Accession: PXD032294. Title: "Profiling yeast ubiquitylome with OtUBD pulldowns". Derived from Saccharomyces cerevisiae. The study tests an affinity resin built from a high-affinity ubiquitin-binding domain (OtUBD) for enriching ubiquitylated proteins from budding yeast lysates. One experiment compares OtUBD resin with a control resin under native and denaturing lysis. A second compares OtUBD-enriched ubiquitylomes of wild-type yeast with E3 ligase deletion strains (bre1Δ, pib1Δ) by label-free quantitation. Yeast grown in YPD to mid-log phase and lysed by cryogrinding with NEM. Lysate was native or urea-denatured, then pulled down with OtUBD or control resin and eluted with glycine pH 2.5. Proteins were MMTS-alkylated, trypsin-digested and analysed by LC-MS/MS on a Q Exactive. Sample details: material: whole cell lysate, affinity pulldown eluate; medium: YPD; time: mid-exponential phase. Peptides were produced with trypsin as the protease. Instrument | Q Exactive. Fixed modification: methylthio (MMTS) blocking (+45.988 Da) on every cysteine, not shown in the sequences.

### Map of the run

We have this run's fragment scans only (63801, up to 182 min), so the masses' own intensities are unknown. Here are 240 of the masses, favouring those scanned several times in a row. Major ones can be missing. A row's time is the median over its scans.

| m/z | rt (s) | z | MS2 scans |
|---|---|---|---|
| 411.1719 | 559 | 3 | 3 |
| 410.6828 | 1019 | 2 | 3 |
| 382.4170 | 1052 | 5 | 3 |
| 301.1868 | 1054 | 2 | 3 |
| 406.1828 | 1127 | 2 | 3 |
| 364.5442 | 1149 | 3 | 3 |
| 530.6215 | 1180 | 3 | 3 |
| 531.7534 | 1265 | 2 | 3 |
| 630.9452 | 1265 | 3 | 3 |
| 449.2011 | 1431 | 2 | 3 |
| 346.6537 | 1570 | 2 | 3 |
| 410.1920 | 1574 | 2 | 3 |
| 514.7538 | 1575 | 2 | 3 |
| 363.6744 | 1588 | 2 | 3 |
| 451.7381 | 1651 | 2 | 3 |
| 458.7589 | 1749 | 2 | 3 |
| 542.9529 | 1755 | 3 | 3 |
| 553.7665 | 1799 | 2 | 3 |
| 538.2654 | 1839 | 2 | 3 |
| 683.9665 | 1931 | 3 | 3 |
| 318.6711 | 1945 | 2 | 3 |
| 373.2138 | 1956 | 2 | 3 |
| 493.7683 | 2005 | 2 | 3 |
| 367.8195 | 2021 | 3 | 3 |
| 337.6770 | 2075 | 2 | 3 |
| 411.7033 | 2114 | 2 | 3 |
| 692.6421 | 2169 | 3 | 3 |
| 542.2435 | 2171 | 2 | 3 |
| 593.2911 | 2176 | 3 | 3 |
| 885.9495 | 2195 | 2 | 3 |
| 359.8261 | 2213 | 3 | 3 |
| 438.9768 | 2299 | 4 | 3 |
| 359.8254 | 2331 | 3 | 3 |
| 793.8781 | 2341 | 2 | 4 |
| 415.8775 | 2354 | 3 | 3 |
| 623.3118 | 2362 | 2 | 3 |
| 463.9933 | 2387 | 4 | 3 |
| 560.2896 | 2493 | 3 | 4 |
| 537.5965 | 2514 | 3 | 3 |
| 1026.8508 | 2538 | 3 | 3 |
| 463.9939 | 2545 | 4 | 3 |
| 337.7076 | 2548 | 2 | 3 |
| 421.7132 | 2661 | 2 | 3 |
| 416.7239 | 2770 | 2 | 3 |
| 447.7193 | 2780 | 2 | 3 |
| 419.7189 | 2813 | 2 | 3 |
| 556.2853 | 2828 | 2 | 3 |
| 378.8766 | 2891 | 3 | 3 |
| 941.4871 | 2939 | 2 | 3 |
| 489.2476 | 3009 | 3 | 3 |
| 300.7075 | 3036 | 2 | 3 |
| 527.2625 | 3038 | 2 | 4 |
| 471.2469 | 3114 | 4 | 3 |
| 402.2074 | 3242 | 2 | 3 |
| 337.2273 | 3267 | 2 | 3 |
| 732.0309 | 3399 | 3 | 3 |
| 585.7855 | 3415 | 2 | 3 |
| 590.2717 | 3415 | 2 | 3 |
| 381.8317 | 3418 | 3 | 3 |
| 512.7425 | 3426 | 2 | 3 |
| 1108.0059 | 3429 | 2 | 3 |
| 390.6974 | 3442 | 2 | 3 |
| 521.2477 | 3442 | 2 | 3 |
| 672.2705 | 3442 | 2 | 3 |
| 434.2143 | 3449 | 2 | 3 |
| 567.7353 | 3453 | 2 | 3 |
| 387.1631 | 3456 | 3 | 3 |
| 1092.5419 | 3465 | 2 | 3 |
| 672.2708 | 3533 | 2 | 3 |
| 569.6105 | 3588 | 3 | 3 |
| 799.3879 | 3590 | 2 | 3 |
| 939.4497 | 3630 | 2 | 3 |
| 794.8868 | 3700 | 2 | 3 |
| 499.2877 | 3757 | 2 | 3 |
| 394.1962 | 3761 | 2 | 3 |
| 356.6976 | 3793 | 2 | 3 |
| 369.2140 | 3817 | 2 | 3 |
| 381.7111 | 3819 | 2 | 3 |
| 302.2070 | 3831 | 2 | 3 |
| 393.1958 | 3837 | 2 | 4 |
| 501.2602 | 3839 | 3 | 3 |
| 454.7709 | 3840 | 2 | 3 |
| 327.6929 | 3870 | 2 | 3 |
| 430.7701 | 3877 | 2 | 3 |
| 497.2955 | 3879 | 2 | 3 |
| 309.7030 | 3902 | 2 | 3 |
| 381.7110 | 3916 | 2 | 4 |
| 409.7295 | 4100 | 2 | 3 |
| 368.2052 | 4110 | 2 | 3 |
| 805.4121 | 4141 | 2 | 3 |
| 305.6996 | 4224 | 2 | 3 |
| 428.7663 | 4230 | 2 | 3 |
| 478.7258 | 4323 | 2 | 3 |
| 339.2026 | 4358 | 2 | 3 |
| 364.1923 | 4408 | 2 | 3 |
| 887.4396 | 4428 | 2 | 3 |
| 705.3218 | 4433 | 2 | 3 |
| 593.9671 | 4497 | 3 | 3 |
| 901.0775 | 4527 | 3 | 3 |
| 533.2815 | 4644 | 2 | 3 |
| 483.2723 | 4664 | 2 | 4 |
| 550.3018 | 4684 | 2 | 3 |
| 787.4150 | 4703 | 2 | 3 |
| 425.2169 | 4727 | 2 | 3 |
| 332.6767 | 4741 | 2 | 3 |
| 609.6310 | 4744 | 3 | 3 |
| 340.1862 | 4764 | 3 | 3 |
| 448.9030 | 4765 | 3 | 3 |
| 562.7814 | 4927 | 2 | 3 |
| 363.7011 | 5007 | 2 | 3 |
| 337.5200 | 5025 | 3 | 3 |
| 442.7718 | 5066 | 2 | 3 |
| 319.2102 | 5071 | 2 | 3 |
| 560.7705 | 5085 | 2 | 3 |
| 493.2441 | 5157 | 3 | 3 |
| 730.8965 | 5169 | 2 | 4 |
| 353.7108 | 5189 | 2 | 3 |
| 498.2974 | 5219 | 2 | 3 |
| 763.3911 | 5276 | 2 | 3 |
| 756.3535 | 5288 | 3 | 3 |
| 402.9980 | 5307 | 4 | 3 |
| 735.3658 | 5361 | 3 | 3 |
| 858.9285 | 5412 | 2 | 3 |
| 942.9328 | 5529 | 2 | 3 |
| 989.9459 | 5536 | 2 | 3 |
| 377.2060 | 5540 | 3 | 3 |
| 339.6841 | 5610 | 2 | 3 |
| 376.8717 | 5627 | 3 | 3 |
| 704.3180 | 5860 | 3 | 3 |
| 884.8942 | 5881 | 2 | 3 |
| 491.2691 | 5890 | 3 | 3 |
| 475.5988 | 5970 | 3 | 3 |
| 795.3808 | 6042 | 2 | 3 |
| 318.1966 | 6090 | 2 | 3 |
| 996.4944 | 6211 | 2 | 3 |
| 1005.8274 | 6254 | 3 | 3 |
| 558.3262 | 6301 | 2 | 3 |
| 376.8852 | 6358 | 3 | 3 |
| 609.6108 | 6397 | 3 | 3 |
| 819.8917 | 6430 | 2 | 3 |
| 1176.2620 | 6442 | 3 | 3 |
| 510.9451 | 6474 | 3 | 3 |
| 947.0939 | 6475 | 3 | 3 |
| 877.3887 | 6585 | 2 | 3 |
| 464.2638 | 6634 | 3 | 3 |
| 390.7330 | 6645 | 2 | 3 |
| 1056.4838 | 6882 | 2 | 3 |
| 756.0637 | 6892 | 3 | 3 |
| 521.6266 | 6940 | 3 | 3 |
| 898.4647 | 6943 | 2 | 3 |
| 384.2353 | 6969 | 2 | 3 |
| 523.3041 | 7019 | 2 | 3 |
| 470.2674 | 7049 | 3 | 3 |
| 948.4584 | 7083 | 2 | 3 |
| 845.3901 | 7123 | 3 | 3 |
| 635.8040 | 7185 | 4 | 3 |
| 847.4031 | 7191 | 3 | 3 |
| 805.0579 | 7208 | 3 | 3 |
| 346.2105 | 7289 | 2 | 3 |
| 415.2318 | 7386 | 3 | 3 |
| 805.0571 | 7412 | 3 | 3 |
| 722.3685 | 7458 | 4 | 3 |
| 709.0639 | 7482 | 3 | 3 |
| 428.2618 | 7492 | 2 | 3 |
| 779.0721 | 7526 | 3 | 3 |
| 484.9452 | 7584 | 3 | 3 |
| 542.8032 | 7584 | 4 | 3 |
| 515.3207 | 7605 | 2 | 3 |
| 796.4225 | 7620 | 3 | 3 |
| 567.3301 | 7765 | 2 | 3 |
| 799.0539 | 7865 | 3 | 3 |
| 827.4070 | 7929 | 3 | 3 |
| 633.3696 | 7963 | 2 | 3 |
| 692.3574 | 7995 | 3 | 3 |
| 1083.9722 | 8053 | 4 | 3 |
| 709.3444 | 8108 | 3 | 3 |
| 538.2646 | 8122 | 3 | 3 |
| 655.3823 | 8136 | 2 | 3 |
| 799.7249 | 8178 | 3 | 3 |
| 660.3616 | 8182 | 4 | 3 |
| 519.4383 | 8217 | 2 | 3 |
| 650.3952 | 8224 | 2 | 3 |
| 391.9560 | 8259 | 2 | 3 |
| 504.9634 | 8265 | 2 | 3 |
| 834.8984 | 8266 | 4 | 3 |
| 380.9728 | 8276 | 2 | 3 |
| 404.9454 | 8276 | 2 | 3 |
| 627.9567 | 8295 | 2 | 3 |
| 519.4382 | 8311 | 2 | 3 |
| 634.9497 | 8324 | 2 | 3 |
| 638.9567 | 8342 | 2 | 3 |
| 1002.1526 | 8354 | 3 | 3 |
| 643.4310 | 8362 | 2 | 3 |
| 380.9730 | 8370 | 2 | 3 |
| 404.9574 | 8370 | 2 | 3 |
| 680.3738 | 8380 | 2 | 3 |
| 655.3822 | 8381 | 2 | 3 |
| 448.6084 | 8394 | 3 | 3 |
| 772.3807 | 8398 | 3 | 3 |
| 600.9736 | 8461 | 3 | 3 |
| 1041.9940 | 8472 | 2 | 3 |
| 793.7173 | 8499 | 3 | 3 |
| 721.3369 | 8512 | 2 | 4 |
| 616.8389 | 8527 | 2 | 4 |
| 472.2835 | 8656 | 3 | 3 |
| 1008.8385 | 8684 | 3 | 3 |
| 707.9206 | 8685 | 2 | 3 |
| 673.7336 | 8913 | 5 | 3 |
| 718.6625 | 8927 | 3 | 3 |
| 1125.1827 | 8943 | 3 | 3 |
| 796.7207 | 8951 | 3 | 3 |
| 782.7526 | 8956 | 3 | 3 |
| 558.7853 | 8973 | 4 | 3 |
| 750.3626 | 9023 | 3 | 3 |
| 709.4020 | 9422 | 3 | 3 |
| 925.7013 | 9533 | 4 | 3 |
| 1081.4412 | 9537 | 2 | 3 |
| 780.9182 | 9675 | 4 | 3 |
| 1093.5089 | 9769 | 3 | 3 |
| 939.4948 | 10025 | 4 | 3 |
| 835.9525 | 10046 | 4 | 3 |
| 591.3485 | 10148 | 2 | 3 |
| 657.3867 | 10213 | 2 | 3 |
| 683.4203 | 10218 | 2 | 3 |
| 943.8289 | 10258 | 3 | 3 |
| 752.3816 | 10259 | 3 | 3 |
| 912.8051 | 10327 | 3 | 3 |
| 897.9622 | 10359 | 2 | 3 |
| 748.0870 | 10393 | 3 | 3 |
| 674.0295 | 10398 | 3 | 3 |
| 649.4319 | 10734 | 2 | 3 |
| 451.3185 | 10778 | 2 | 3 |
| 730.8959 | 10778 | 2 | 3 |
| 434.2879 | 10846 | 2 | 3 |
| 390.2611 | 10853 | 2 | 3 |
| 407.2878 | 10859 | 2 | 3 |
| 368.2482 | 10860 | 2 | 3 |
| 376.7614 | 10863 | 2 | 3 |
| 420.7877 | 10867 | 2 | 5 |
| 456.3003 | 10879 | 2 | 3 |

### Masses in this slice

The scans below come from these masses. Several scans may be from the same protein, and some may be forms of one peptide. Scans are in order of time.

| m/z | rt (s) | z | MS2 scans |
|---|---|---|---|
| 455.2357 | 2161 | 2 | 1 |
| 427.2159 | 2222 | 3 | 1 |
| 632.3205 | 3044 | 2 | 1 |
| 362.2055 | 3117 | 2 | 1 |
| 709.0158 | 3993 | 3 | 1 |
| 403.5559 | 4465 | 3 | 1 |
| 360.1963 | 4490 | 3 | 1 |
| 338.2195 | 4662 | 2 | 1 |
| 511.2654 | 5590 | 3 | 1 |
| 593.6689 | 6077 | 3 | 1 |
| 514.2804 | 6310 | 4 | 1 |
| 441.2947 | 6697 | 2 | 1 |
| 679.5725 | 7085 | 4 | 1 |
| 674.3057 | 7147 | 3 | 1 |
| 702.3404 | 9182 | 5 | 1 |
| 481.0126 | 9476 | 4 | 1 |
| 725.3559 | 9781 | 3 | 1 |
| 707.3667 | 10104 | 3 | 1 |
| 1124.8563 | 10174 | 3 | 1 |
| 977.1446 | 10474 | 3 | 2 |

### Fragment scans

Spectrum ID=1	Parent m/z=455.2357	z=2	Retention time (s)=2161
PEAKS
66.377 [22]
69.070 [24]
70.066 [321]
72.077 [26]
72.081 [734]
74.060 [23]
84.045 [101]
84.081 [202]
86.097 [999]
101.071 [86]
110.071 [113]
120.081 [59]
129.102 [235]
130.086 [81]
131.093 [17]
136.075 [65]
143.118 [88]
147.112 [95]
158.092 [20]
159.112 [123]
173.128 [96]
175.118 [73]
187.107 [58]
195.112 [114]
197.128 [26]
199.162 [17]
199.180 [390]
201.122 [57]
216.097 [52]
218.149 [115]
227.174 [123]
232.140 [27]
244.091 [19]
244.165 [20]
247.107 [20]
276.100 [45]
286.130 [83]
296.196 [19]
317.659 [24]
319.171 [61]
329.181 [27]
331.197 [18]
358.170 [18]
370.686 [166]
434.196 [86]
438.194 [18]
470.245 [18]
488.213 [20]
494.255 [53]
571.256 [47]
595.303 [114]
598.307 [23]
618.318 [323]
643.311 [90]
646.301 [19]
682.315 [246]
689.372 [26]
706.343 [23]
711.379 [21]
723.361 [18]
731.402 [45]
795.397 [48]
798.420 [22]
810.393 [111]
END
Peaks accounted for: y1 (147.112), y2 (218.149), y4 (494.255), y5 (595.303), y6 (723.361), y7 (810.393), b2 (187.107), y1-H2O (129.102), y1-NH3 (130.086), y2-NH3 (201.122), y3-H2O (329.181), y6-NH3 (706.343), a2 (159.112), imm. V (72.081), imm. T (74.060), imm. E-H2O (84.045), imm. K-NH3 (84.081), imm. Q (101.071), imm. F (120.081)
Shortlist:
1. VSQTFEAK: very strong, 99%
Protein: Mediator of RNA polymerase II transcription subunit 5 (NUT1, P53114)

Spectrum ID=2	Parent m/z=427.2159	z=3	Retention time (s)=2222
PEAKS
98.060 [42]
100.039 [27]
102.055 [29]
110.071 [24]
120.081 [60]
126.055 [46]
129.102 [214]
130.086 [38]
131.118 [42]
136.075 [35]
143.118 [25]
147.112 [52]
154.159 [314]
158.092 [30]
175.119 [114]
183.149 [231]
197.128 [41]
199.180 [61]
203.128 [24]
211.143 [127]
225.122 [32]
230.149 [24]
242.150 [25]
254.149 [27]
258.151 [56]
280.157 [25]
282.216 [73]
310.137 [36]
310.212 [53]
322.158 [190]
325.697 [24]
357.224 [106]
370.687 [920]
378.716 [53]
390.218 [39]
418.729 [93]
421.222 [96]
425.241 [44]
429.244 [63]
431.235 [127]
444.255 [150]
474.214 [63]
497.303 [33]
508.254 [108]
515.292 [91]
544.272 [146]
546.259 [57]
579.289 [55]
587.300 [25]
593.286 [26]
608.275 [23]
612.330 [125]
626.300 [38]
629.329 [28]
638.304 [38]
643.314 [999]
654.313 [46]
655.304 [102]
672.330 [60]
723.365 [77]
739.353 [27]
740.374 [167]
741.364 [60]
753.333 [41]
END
Peaks accounted for: y1 (175.119), y2 (322.158), y3 (421.222), y4 (508.254), y5 (579.289), b2 (230.149), b4 (474.214), b5 (587.300), y1-NH3 (158.092), y3-CH4SO (357.224), y4-CH4SO (444.255), y5-CH4SO (515.292), imm. E (102.055)
Shortlist:
1. TKEDINASVM[Oxidation]R: strong, 90%
Protein: Ribosomal RNA-processing protein 12 (RRP12, Q12754)

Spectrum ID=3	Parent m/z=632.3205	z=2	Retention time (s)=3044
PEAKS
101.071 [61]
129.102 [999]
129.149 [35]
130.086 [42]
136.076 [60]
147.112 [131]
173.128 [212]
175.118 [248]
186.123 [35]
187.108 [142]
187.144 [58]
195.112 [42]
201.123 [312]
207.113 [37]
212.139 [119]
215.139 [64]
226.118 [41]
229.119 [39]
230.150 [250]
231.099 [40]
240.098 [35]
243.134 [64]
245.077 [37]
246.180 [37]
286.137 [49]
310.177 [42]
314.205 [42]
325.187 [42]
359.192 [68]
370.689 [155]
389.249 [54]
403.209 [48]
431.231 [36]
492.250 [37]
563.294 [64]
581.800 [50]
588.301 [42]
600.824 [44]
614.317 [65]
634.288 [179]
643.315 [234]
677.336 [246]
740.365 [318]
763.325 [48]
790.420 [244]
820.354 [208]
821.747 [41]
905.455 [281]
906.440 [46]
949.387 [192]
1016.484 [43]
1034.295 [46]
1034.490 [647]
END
Against scan 2, this peptide measures about 16.00 Da lighter. Shared peaks include scan 2's b2 and y1. Moved by the same mass: scan 2's y5 to 563.294.
Peaks accounted for: y1 (175.118), y5 (563.294), y6 (677.336), y7 (790.420), y8 (905.455), y9 (1034.490), y10²⁺ (581.800), b2 (230.150), b3 (359.192), y9-H2O (1016.484), b2-H2O (212.139)
Shortlist:
1. TKEDINASVMR: very strong, 99%
Protein: Ribosomal RNA-processing protein 12 (RRP12, Q12754)
Probable co-eluting peptide: SLLEGEGSSGGGGR [z=2] - b2 (201.123), b3 (314.205), y8 (634.288), y9 (763.325), y10 (820.354), y11 (949.387)

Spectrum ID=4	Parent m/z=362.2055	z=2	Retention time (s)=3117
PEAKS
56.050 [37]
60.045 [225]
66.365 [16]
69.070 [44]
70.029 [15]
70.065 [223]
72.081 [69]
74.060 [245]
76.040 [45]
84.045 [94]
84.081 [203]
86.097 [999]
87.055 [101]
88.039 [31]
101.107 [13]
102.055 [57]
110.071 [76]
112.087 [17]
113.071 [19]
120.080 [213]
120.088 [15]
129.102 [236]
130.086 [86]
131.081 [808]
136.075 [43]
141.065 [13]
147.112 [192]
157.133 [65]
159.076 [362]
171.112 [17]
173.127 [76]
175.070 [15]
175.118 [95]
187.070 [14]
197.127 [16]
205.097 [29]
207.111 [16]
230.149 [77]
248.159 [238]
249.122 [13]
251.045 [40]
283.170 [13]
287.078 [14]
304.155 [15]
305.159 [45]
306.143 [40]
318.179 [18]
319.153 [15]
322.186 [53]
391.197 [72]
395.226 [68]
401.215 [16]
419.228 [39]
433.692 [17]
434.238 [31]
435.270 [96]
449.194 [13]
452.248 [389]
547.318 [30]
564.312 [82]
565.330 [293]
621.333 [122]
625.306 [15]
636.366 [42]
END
Peaks accounted for: y1 (147.112), y2 (248.159), y3 (395.226), y4 (452.248), y5 (565.330), y5²⁺ (283.170), y6 (636.366), b2 (159.076), y1-H2O (129.102), y1-NH3 (130.086), y2-H2O (230.149), y4-H2O (434.238), y5-H2O (547.318), b2-H2O (141.065), a1 (60.045), a2 (131.081), internal-IG (171.112), internal-GF (205.097), internal-FT (249.122), internal-GFT (306.143), internal-IGF (318.179), internal-IGFT (419.228), imm. T (74.060), imm. K-NH3 (84.081), imm. L/I (86.097), imm. K (101.107), imm. F (120.080)
Shortlist:
1. SAIGFTK: very strong, 99%
Protein: Ribosomal RNA-processing protein 12 (RRP12, Q12754)

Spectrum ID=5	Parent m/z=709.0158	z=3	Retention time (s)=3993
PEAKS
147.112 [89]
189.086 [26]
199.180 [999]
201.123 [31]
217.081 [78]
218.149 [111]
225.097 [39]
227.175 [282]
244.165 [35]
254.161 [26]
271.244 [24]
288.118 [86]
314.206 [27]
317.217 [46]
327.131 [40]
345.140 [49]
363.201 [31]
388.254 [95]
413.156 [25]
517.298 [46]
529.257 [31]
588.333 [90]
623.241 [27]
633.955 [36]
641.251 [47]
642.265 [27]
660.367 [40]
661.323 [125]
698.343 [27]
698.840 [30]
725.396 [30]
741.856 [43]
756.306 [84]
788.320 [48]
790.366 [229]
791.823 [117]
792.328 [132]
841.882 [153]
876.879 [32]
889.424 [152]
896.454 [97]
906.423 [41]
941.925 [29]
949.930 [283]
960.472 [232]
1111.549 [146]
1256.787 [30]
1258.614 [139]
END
Peaks accounted for: y1 (147.112), y2 (218.149), y3 (317.217), y4 (388.254), y5 (517.298), y6 (588.333), y7 (725.396), y7²⁺ (363.201), y9 (896.454), y11 (1111.549), y12 (1258.614), y13²⁺ (698.343), y14²⁺ (741.856), y17²⁺ (906.423), y18²⁺ (949.930), b2 (227.175), b3 (314.206), y2-NH3 (201.123), a2 (199.180), internal-SE-CO (189.086), internal-SE (217.081), internal-SH (225.097), internal-SEA (288.118), y13²⁺ M+1 (698.840)
Shortlist:
1. LISEAESHFSQGNHAEAVAK: very strong, 99%
Protein: [PIN+] prion protein RNQ1 (RNQ1, P25367)

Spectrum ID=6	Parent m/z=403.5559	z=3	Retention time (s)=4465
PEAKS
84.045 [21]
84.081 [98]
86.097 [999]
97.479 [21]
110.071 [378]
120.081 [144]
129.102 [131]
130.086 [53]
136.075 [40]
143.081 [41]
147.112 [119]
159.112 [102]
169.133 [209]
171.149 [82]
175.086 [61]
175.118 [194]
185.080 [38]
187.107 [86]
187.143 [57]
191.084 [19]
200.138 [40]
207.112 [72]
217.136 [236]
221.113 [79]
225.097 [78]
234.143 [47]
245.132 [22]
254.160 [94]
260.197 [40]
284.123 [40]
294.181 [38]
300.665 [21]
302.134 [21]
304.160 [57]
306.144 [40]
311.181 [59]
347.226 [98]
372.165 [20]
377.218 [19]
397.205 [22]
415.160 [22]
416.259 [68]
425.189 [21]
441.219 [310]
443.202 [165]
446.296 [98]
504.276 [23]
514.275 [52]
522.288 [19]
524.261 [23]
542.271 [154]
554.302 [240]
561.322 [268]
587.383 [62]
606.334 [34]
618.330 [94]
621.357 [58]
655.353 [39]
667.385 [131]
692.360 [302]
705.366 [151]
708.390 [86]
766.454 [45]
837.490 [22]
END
Peaks accounted for: y1 (175.118), y2 (304.160), y3 (441.219), y3²⁺ (221.113), y4 (554.302), y5 (667.385), y6 (766.454), y7 (837.490), b2 (225.097), b3 (372.165), b4 (443.202), b5 (542.271), b6 (655.353), b4-H2O (425.189), b5-H2O (524.261), a5 (514.275), internal-SFA (306.144), imm. E-H2O (84.045), imm. L/I (86.097), imm. H (110.071), imm. F (120.081)
Shortlist:
1. HSFAVLLHER: very strong, 99%
Protein: Mediator of RNA polymerase II transcription subunit 5 (NUT1, P53114)

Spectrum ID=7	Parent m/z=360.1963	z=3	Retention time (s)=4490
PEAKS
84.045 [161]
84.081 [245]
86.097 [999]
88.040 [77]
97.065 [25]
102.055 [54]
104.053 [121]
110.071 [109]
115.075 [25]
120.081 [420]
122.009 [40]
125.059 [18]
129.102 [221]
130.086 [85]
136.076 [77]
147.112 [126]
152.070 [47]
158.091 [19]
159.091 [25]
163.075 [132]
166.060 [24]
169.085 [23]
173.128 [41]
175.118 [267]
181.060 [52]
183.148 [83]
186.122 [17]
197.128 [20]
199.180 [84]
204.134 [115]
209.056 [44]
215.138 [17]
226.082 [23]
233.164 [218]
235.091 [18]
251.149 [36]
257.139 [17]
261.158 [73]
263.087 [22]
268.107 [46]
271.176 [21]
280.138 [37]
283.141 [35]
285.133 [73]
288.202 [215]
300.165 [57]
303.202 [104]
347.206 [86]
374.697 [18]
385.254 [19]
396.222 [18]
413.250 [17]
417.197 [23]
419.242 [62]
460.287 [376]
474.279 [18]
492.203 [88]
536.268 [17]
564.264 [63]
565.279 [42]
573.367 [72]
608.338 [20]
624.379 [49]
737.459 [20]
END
Peaks accounted for: y1 (147.112), y2 (204.134), y3 (303.202), y5 (565.279), y5²⁺ (283.141), b2 (186.122), b3 (300.165), b4 (413.250), y1-H2O (129.102), y1-NH3 (130.086), b4-NH3 (396.222), a4 (385.254), imm. K-NH3 (84.081), imm. L/I (86.097)
Shortlist:
1. KGNLTCIVGK: very strong, 99%
Protein: Metal resistance protein YCF1 (YCF1, P39109)

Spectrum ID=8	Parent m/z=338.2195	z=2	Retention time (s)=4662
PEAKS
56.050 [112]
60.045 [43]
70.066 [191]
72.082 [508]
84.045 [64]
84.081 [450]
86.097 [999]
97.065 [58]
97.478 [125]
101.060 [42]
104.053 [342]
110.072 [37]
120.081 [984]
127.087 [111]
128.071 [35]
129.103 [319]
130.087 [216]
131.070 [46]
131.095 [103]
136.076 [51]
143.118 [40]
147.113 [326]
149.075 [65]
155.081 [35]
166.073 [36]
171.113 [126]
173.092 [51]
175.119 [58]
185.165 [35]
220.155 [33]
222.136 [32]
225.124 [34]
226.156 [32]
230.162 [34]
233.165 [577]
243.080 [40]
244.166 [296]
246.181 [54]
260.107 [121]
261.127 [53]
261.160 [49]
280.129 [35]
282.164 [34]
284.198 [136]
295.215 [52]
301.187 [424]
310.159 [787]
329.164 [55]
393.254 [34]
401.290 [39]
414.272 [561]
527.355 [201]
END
Peaks accounted for: -
Shortlist: unknown

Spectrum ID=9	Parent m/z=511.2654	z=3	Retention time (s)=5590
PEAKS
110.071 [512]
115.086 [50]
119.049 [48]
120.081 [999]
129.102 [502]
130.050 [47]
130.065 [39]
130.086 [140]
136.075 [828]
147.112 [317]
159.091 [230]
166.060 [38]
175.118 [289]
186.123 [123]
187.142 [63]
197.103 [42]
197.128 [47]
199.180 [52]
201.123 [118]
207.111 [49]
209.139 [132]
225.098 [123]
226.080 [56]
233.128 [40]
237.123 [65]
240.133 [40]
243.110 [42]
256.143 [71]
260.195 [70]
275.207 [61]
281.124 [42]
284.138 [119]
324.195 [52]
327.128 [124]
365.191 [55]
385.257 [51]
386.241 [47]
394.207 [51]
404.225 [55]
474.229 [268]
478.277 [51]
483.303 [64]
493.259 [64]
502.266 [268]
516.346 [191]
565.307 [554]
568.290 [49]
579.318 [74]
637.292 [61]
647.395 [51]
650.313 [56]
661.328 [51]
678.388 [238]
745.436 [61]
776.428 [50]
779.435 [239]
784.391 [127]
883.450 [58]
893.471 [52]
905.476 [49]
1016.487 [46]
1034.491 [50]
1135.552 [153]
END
Peaks accounted for: y1 (147.112), y2 (275.207), y4 (516.346), y5 (647.395), y5²⁺ (324.195), y6 (776.428), y7 (905.476), y9 (1135.552), y9²⁺ (568.290), y10²⁺ (661.328), y1-H2O (129.102), y1-NH3 (130.086), y3-H2O (385.257), y3-NH3 (386.241), imm. W (159.091)
Shortlist:
1. LPWTEEEMIQKK: very strong, 99%
Protein: 2-dehydropantoate 2-reductase (PAN5, P38787)

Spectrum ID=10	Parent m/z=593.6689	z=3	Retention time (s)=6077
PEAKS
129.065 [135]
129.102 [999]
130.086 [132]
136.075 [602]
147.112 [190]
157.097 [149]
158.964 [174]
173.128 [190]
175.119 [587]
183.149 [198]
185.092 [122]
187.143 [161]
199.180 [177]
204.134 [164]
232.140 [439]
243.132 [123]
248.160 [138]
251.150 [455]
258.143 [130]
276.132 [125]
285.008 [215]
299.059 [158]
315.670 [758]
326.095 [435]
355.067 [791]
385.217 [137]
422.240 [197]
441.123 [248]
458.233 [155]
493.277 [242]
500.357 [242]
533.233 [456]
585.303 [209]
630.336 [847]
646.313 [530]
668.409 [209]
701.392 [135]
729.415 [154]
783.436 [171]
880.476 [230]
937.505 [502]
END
Peaks accounted for: y1 (147.112), y2 (248.160), y3 (385.217), y6 (668.409), y7 (783.436), y8 (880.476), y9 (937.505), b2 (251.150), b4 (493.277), b5 (630.336), b5²⁺ (315.670), y1-H2O (129.102), y1-NH3 (130.086)
Shortlist:
1. HLIEHVLGPN[Deamidated]GLLHTK: very strong, 98%
Protein: Metal resistance protein YCF1 (YCF1, P39109)

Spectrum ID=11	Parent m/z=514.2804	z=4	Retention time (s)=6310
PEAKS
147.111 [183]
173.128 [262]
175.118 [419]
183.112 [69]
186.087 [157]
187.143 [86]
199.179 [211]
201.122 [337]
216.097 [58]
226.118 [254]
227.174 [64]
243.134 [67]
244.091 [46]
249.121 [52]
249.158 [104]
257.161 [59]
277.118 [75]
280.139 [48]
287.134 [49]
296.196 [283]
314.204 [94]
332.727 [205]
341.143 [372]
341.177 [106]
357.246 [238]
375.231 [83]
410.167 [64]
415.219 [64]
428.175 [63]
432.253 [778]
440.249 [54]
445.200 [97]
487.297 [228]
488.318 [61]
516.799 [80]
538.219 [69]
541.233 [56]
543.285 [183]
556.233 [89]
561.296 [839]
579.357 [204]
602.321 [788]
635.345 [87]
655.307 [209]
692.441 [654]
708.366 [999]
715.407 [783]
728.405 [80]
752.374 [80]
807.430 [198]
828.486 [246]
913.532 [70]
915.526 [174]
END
Peaks accounted for: y1 (175.118), y3 (375.231), y4 (432.253), y5 (561.296), y6 (708.366), y7 (807.430), b5 (579.357), b6 (692.441), b9²⁺ (516.799), y2-NH3 (257.161), y5-H2O (543.285), internal-LSI-H2O (296.196), internal-LSI (314.204), internal-PQD (341.143), internal-PQDS (428.175), internal-PQDSQ (556.233)
Shortlist:
1. HKLSIIPQDSQVFEGTVR: very strong, 99%
Protein: Metal resistance protein YCF1 (YCF1, P39109)

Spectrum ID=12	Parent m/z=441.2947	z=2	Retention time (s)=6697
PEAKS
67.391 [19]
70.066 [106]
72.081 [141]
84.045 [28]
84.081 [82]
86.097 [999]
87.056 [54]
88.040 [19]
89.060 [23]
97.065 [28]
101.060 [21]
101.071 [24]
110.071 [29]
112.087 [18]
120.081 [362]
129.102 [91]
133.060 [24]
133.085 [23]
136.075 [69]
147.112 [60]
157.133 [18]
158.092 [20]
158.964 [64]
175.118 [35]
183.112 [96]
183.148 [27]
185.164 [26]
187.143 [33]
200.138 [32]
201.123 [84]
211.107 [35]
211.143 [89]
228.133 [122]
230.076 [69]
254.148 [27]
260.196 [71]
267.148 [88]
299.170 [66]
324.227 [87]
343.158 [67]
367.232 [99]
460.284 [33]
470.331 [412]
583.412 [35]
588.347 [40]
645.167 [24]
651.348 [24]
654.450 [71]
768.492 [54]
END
Peaks accounted for: y1 (147.112), y2 (260.196), y4 (470.331), y5 (583.412), y6 (654.450), y7 (768.492), b2 (228.133), b3 (299.170), y1-H2O (129.102), b2-NH3 (211.107), a2 (200.138), internal-IP-CO (183.148), internal-IP (211.143), internal-IPL (324.227), imm. P (70.066), imm. K-NH3 (84.081), imm. L/I (86.097), imm. N (87.056)
Shortlist:
1. LNAIPLLK: very strong, 99%
Protein: Mediator of RNA polymerase II transcription subunit 5 (NUT1, P53114)

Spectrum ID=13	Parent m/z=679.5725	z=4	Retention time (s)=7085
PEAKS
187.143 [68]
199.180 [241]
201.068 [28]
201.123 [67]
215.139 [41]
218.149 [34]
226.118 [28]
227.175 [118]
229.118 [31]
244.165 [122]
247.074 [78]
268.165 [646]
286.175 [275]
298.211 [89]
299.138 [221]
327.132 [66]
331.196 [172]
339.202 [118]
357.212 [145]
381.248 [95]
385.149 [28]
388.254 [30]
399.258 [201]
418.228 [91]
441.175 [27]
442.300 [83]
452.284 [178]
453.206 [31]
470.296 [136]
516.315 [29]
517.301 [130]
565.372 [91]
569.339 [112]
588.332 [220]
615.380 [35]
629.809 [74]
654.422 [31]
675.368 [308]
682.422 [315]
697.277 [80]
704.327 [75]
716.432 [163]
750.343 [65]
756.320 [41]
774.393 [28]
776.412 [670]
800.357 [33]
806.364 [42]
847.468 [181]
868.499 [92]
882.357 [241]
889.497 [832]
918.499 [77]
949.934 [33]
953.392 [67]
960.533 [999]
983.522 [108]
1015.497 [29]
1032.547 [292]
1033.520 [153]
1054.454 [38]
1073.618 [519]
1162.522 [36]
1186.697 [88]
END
Against scan 5, the neutral mass is about 590.24 Da heavier. The peaks in common include that scan's y2, y4, y5, y6 and y18²⁺.
Peaks accounted for: y2 (218.149), y4 (388.254), y5 (517.301), y6 (588.332), y12²⁺ (629.809), y15²⁺ (806.364), y18²⁺ (949.934), b2 (247.074), b6 (704.327), b22³⁺ (800.357), y2-NH3 (201.123)
Shortlist:
1. MDTDKLISEAESHFSQGNHAEAVAK: strong, 90%
Protein: [PIN+] prion protein RNQ1 (RNQ1, P25367)

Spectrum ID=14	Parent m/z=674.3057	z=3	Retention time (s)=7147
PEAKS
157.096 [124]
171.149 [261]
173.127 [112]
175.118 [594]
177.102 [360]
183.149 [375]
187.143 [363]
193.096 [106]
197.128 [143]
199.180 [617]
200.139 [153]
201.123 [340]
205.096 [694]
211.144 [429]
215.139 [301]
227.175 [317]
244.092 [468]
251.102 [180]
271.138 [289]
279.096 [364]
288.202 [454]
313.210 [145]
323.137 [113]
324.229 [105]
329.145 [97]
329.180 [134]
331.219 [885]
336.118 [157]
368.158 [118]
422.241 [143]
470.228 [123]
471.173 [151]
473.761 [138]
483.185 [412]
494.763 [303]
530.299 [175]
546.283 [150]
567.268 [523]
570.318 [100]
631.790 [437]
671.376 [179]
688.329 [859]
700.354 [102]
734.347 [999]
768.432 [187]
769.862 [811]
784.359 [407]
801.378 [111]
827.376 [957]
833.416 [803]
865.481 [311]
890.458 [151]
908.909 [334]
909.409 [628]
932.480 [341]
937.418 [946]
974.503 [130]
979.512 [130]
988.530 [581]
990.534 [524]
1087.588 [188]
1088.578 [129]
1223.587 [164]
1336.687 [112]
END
Peaks accounted for: y1 (175.118), y2 (331.219), y6 (801.378), y9²⁺ (567.268), y10²⁺ (631.790), y11²⁺ (688.329), y12²⁺ (769.862), y13²⁺ (827.376), y14²⁺ (908.909), y15²⁺ (937.418), b2 (205.096), b3 (368.158), b4 (483.185), y2-H2O (313.210), y6-NH3 (784.359), a2 (177.102), internal-GYD (336.118), internal-PEED (471.173), y14²⁺ M+1 (909.409)
Shortlist:
1. FGYDYIEANFPEEDRR: very strong, 99%
Protein: Ribosomal RNA-processing protein 12 (RRP12, Q12754)

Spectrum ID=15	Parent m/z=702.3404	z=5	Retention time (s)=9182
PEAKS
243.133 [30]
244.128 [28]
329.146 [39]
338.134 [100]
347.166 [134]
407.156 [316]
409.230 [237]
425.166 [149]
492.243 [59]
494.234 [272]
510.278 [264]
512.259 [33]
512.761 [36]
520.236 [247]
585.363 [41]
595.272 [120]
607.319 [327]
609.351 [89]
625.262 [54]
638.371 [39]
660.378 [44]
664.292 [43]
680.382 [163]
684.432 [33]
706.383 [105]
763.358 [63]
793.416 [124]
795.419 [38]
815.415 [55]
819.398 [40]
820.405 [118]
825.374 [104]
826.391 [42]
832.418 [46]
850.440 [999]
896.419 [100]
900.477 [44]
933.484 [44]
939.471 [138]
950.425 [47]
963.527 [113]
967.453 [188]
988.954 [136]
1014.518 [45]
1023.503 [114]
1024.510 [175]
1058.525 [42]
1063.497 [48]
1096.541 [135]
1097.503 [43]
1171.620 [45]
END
Peaks accounted for: -
Shortlist: unassigned

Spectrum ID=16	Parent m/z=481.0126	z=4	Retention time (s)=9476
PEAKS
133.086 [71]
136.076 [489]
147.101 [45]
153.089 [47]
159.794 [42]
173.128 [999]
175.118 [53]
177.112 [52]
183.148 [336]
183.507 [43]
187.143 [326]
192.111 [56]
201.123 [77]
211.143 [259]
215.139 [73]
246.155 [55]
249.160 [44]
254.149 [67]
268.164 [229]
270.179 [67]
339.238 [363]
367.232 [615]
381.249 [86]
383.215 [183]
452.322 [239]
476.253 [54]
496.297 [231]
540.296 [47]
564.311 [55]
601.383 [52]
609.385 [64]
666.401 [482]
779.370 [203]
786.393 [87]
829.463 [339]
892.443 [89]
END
Peaks accounted for: y1 (175.118), y2 (246.155), y3 (383.215), y3²⁺ (192.111), y4 (496.297), y5 (609.385), y6 (666.401), y7 (829.463), b2 (201.123), a2 (173.128), imm. Y (136.076)
Shortlist:
1. SIIEHAAEQLYGLIHAR: very strong, 99%
Protein: Casein kinase II subunit beta (CKB1, P43639)

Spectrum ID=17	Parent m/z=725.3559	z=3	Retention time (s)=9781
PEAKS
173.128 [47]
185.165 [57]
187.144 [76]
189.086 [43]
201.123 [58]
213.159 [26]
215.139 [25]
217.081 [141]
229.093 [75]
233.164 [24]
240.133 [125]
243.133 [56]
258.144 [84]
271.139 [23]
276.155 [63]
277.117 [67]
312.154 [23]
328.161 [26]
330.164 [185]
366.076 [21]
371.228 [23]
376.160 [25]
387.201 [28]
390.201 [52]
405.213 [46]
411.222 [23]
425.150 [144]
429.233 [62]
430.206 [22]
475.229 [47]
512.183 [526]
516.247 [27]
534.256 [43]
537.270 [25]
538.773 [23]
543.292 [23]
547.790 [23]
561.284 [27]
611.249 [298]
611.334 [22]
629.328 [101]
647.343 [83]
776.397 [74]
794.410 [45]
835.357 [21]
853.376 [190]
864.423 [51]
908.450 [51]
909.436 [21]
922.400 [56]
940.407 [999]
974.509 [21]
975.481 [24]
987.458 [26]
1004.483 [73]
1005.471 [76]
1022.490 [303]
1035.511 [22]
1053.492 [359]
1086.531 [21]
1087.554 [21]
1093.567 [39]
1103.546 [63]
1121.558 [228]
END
Peaks accounted for: y2 (276.155), y3 (425.150), y4 (512.183), y5 (611.249), y7 (853.376), y8 (940.407), y9 (1053.492), b2 (258.144), b3 (405.213), b4 (534.256), b5 (647.343), b6 (794.410), b8 (908.450), b9 (1022.490), b10 (1121.558), b10²⁺ (561.284), y8-H2O (922.400), b2-H2O (240.133), b3-H2O (387.201), b4-H2O (516.247), b5-H2O (629.328), b6-H2O (776.397), b9-H2O (1004.483), b9-NH3 (1005.471), b10-H2O (1103.546), a10 (1093.567), internal-IS-CO (173.128), internal-VI-CO (185.165), internal-SE-CO (189.086), internal-IS (201.123), internal-VI (213.159), internal-EL-CO (215.139), internal-SE (217.081), internal-GGN (229.093), internal-EL (243.133), internal-GNV (271.139), internal-FE (277.117), internal-ISE-H2O (312.154), internal-GGNV (328.161), internal-ISE (330.164), internal-SCE (366.076), internal-FGGN (376.160), internal-FEL (390.201), internal-VISE (429.233), internal-FELF (537.270)
Shortlist:
1. EKFELFGGNVISELVSCEK: very strong, 99%
Protein: Hsp90 co-chaperone AHA1 (AHA1, Q12449)

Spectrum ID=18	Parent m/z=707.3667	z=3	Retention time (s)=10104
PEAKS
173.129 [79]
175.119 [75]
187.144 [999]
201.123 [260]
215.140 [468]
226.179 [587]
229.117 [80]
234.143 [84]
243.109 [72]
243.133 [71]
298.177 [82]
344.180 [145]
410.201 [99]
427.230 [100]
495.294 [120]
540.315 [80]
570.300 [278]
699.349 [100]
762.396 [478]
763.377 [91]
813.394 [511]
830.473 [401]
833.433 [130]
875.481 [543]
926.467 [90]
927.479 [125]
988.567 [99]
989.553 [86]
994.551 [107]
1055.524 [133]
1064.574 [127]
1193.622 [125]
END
Peaks accounted for: -
Shortlist: no peptide assigned

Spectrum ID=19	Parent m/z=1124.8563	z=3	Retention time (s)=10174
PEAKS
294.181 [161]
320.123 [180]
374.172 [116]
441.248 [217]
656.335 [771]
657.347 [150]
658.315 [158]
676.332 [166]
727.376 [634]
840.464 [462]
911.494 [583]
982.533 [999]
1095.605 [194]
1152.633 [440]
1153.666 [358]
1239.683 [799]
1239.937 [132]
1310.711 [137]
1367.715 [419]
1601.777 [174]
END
Peaks accounted for: y2 (294.181), y3 (441.248), y5 (656.335), y6 (727.376), y7 (840.464), y8 (911.494), y9 (982.533), y10 (1095.605), y11 (1152.633), y12 (1239.683), y13 (1310.711), y14 (1367.715), y16 (1601.777), b3 (320.123), b7 (676.332), b7-H2O (658.315)
Shortlist:
1. GFDVGTVMSM[Oxidation]LSGSGGGSQSM[Oxidation]GASGLAALASQFFK: weak, 50%
2. GFDVGTVM[Oxidation]SMLSGSGGGSQSM[Oxidation]GASGLAALASQFFK: very weak, 25%
3. GFDVGTVM[Oxidation]SM[Oxidation]LSGSGGGSQSMGASGLAALASQFFK: very weak, 15%
Protein: [PIN+] prion protein RNQ1 (RNQ1, P25367)

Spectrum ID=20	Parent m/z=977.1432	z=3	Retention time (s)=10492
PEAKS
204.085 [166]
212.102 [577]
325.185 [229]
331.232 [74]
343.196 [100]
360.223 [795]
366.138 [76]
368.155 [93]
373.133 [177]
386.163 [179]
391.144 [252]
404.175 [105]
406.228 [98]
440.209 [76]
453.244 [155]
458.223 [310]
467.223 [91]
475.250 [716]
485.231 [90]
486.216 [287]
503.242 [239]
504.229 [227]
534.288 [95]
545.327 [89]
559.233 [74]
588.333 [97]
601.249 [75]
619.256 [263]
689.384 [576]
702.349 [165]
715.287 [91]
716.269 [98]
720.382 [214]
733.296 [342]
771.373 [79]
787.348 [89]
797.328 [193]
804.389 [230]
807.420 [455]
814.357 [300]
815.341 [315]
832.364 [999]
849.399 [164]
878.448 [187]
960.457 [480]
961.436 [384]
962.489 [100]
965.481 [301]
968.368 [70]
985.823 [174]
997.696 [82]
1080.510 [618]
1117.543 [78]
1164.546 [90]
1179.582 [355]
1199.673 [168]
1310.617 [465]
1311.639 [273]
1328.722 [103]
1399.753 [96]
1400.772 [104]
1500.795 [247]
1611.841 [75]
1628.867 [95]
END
Peaks accounted for: y4 (406.228), y5 (534.288), y7 (720.382), y8 (807.420), y9 (878.448), y10 (965.481), y11 (1080.510), y12 (1179.582), y13 (1310.617), b5 (404.175), b6 (503.242), b8 (702.349), b9 (849.399), b10 (962.489), b12 (1164.546), b5-H2O (386.163), b6-H2O (485.231), a6 (475.250), internal-TAVA (343.196)
Shortlist:
1. SGSTAVAQFISDIENVMVDSASSVQTSAK: very strong, 99%
Protein: Ribosomal RNA-processing protein 12 (RRP12, Q12754)

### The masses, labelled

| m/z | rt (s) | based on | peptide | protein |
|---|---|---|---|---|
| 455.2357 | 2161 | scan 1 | VSQTFEAK | NUT1 |
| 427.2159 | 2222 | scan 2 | TKEDINASVM[Oxidation]R | RRP12 |
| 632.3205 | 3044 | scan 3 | TKEDINASVMR | RRP12 |
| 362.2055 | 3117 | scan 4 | SAIGFTK | RRP12 |
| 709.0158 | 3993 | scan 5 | LISEAESHFSQGNHAEAVAK | RNQ1 |
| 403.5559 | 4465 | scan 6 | HSFAVLLHER | NUT1 |
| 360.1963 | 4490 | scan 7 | KGNLTCIVGK | YCF1 |
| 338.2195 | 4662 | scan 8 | unknown | - |
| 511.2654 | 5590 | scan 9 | LPWTEEEMIQKK | PAN5 |
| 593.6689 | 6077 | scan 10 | HLIEHVLGPN[Deamidated]GLLHTK | YCF1 |
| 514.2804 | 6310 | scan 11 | HKLSIIPQDSQVFEGTVR | YCF1 |
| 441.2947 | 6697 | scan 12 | LNAIPLLK | NUT1 |
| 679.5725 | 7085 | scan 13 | MDTDKLISEAESHFSQGNHAEAVAK | RNQ1 |
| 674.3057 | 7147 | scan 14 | FGYDYIEANFPEEDRR | RRP12 |
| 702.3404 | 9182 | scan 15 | unknown | - |
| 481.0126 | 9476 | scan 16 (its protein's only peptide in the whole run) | SIIEHAAEQLYGLIHAR | CKB1 (rests on one peptide) |
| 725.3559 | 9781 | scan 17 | EKFELFGGNVISELVSCEK | AHA1 |
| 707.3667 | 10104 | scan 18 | unknown | - |
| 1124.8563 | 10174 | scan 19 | GFDVGTVMSM[Oxidation]LSGSGGGSQSM[Oxidation]GASGLAALASQFFK (site uncertain) | RNQ1 |
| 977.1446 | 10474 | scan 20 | SGSTAVAQFISDIENVMVDSASSVQTSAK | RRP12 |

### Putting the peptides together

- Scans 1, 6 and 12: 3 peptides of Mediator of RNA polymerase II transcription subunit 5 (NUT1, P53114). These scans cover residues 229-236, 814-821 and 1086-1095 of its 1132 residues.
- Scans 2, 3, 4, 14 and 20: 4 peptides of Ribosomal RNA-processing protein 12 (RRP12, Q12754). These scans cover residues 232-242, 773-801, 945-951 and 999-1014 of its 1228 residues.
- Scans 5, 13 and 19: 3 peptides of [PIN+] prion protein RNQ1 (RNQ1, P25367). These scans cover residues 1-25 and 113-147 of its 405 residues.
- Scans 7, 10 and 11: 3 peptides of Metal resistance protein YCF1 (YCF1, P39109). These scans cover residues 655-664, 790-805 and 1347-1364 of its 1515 residues.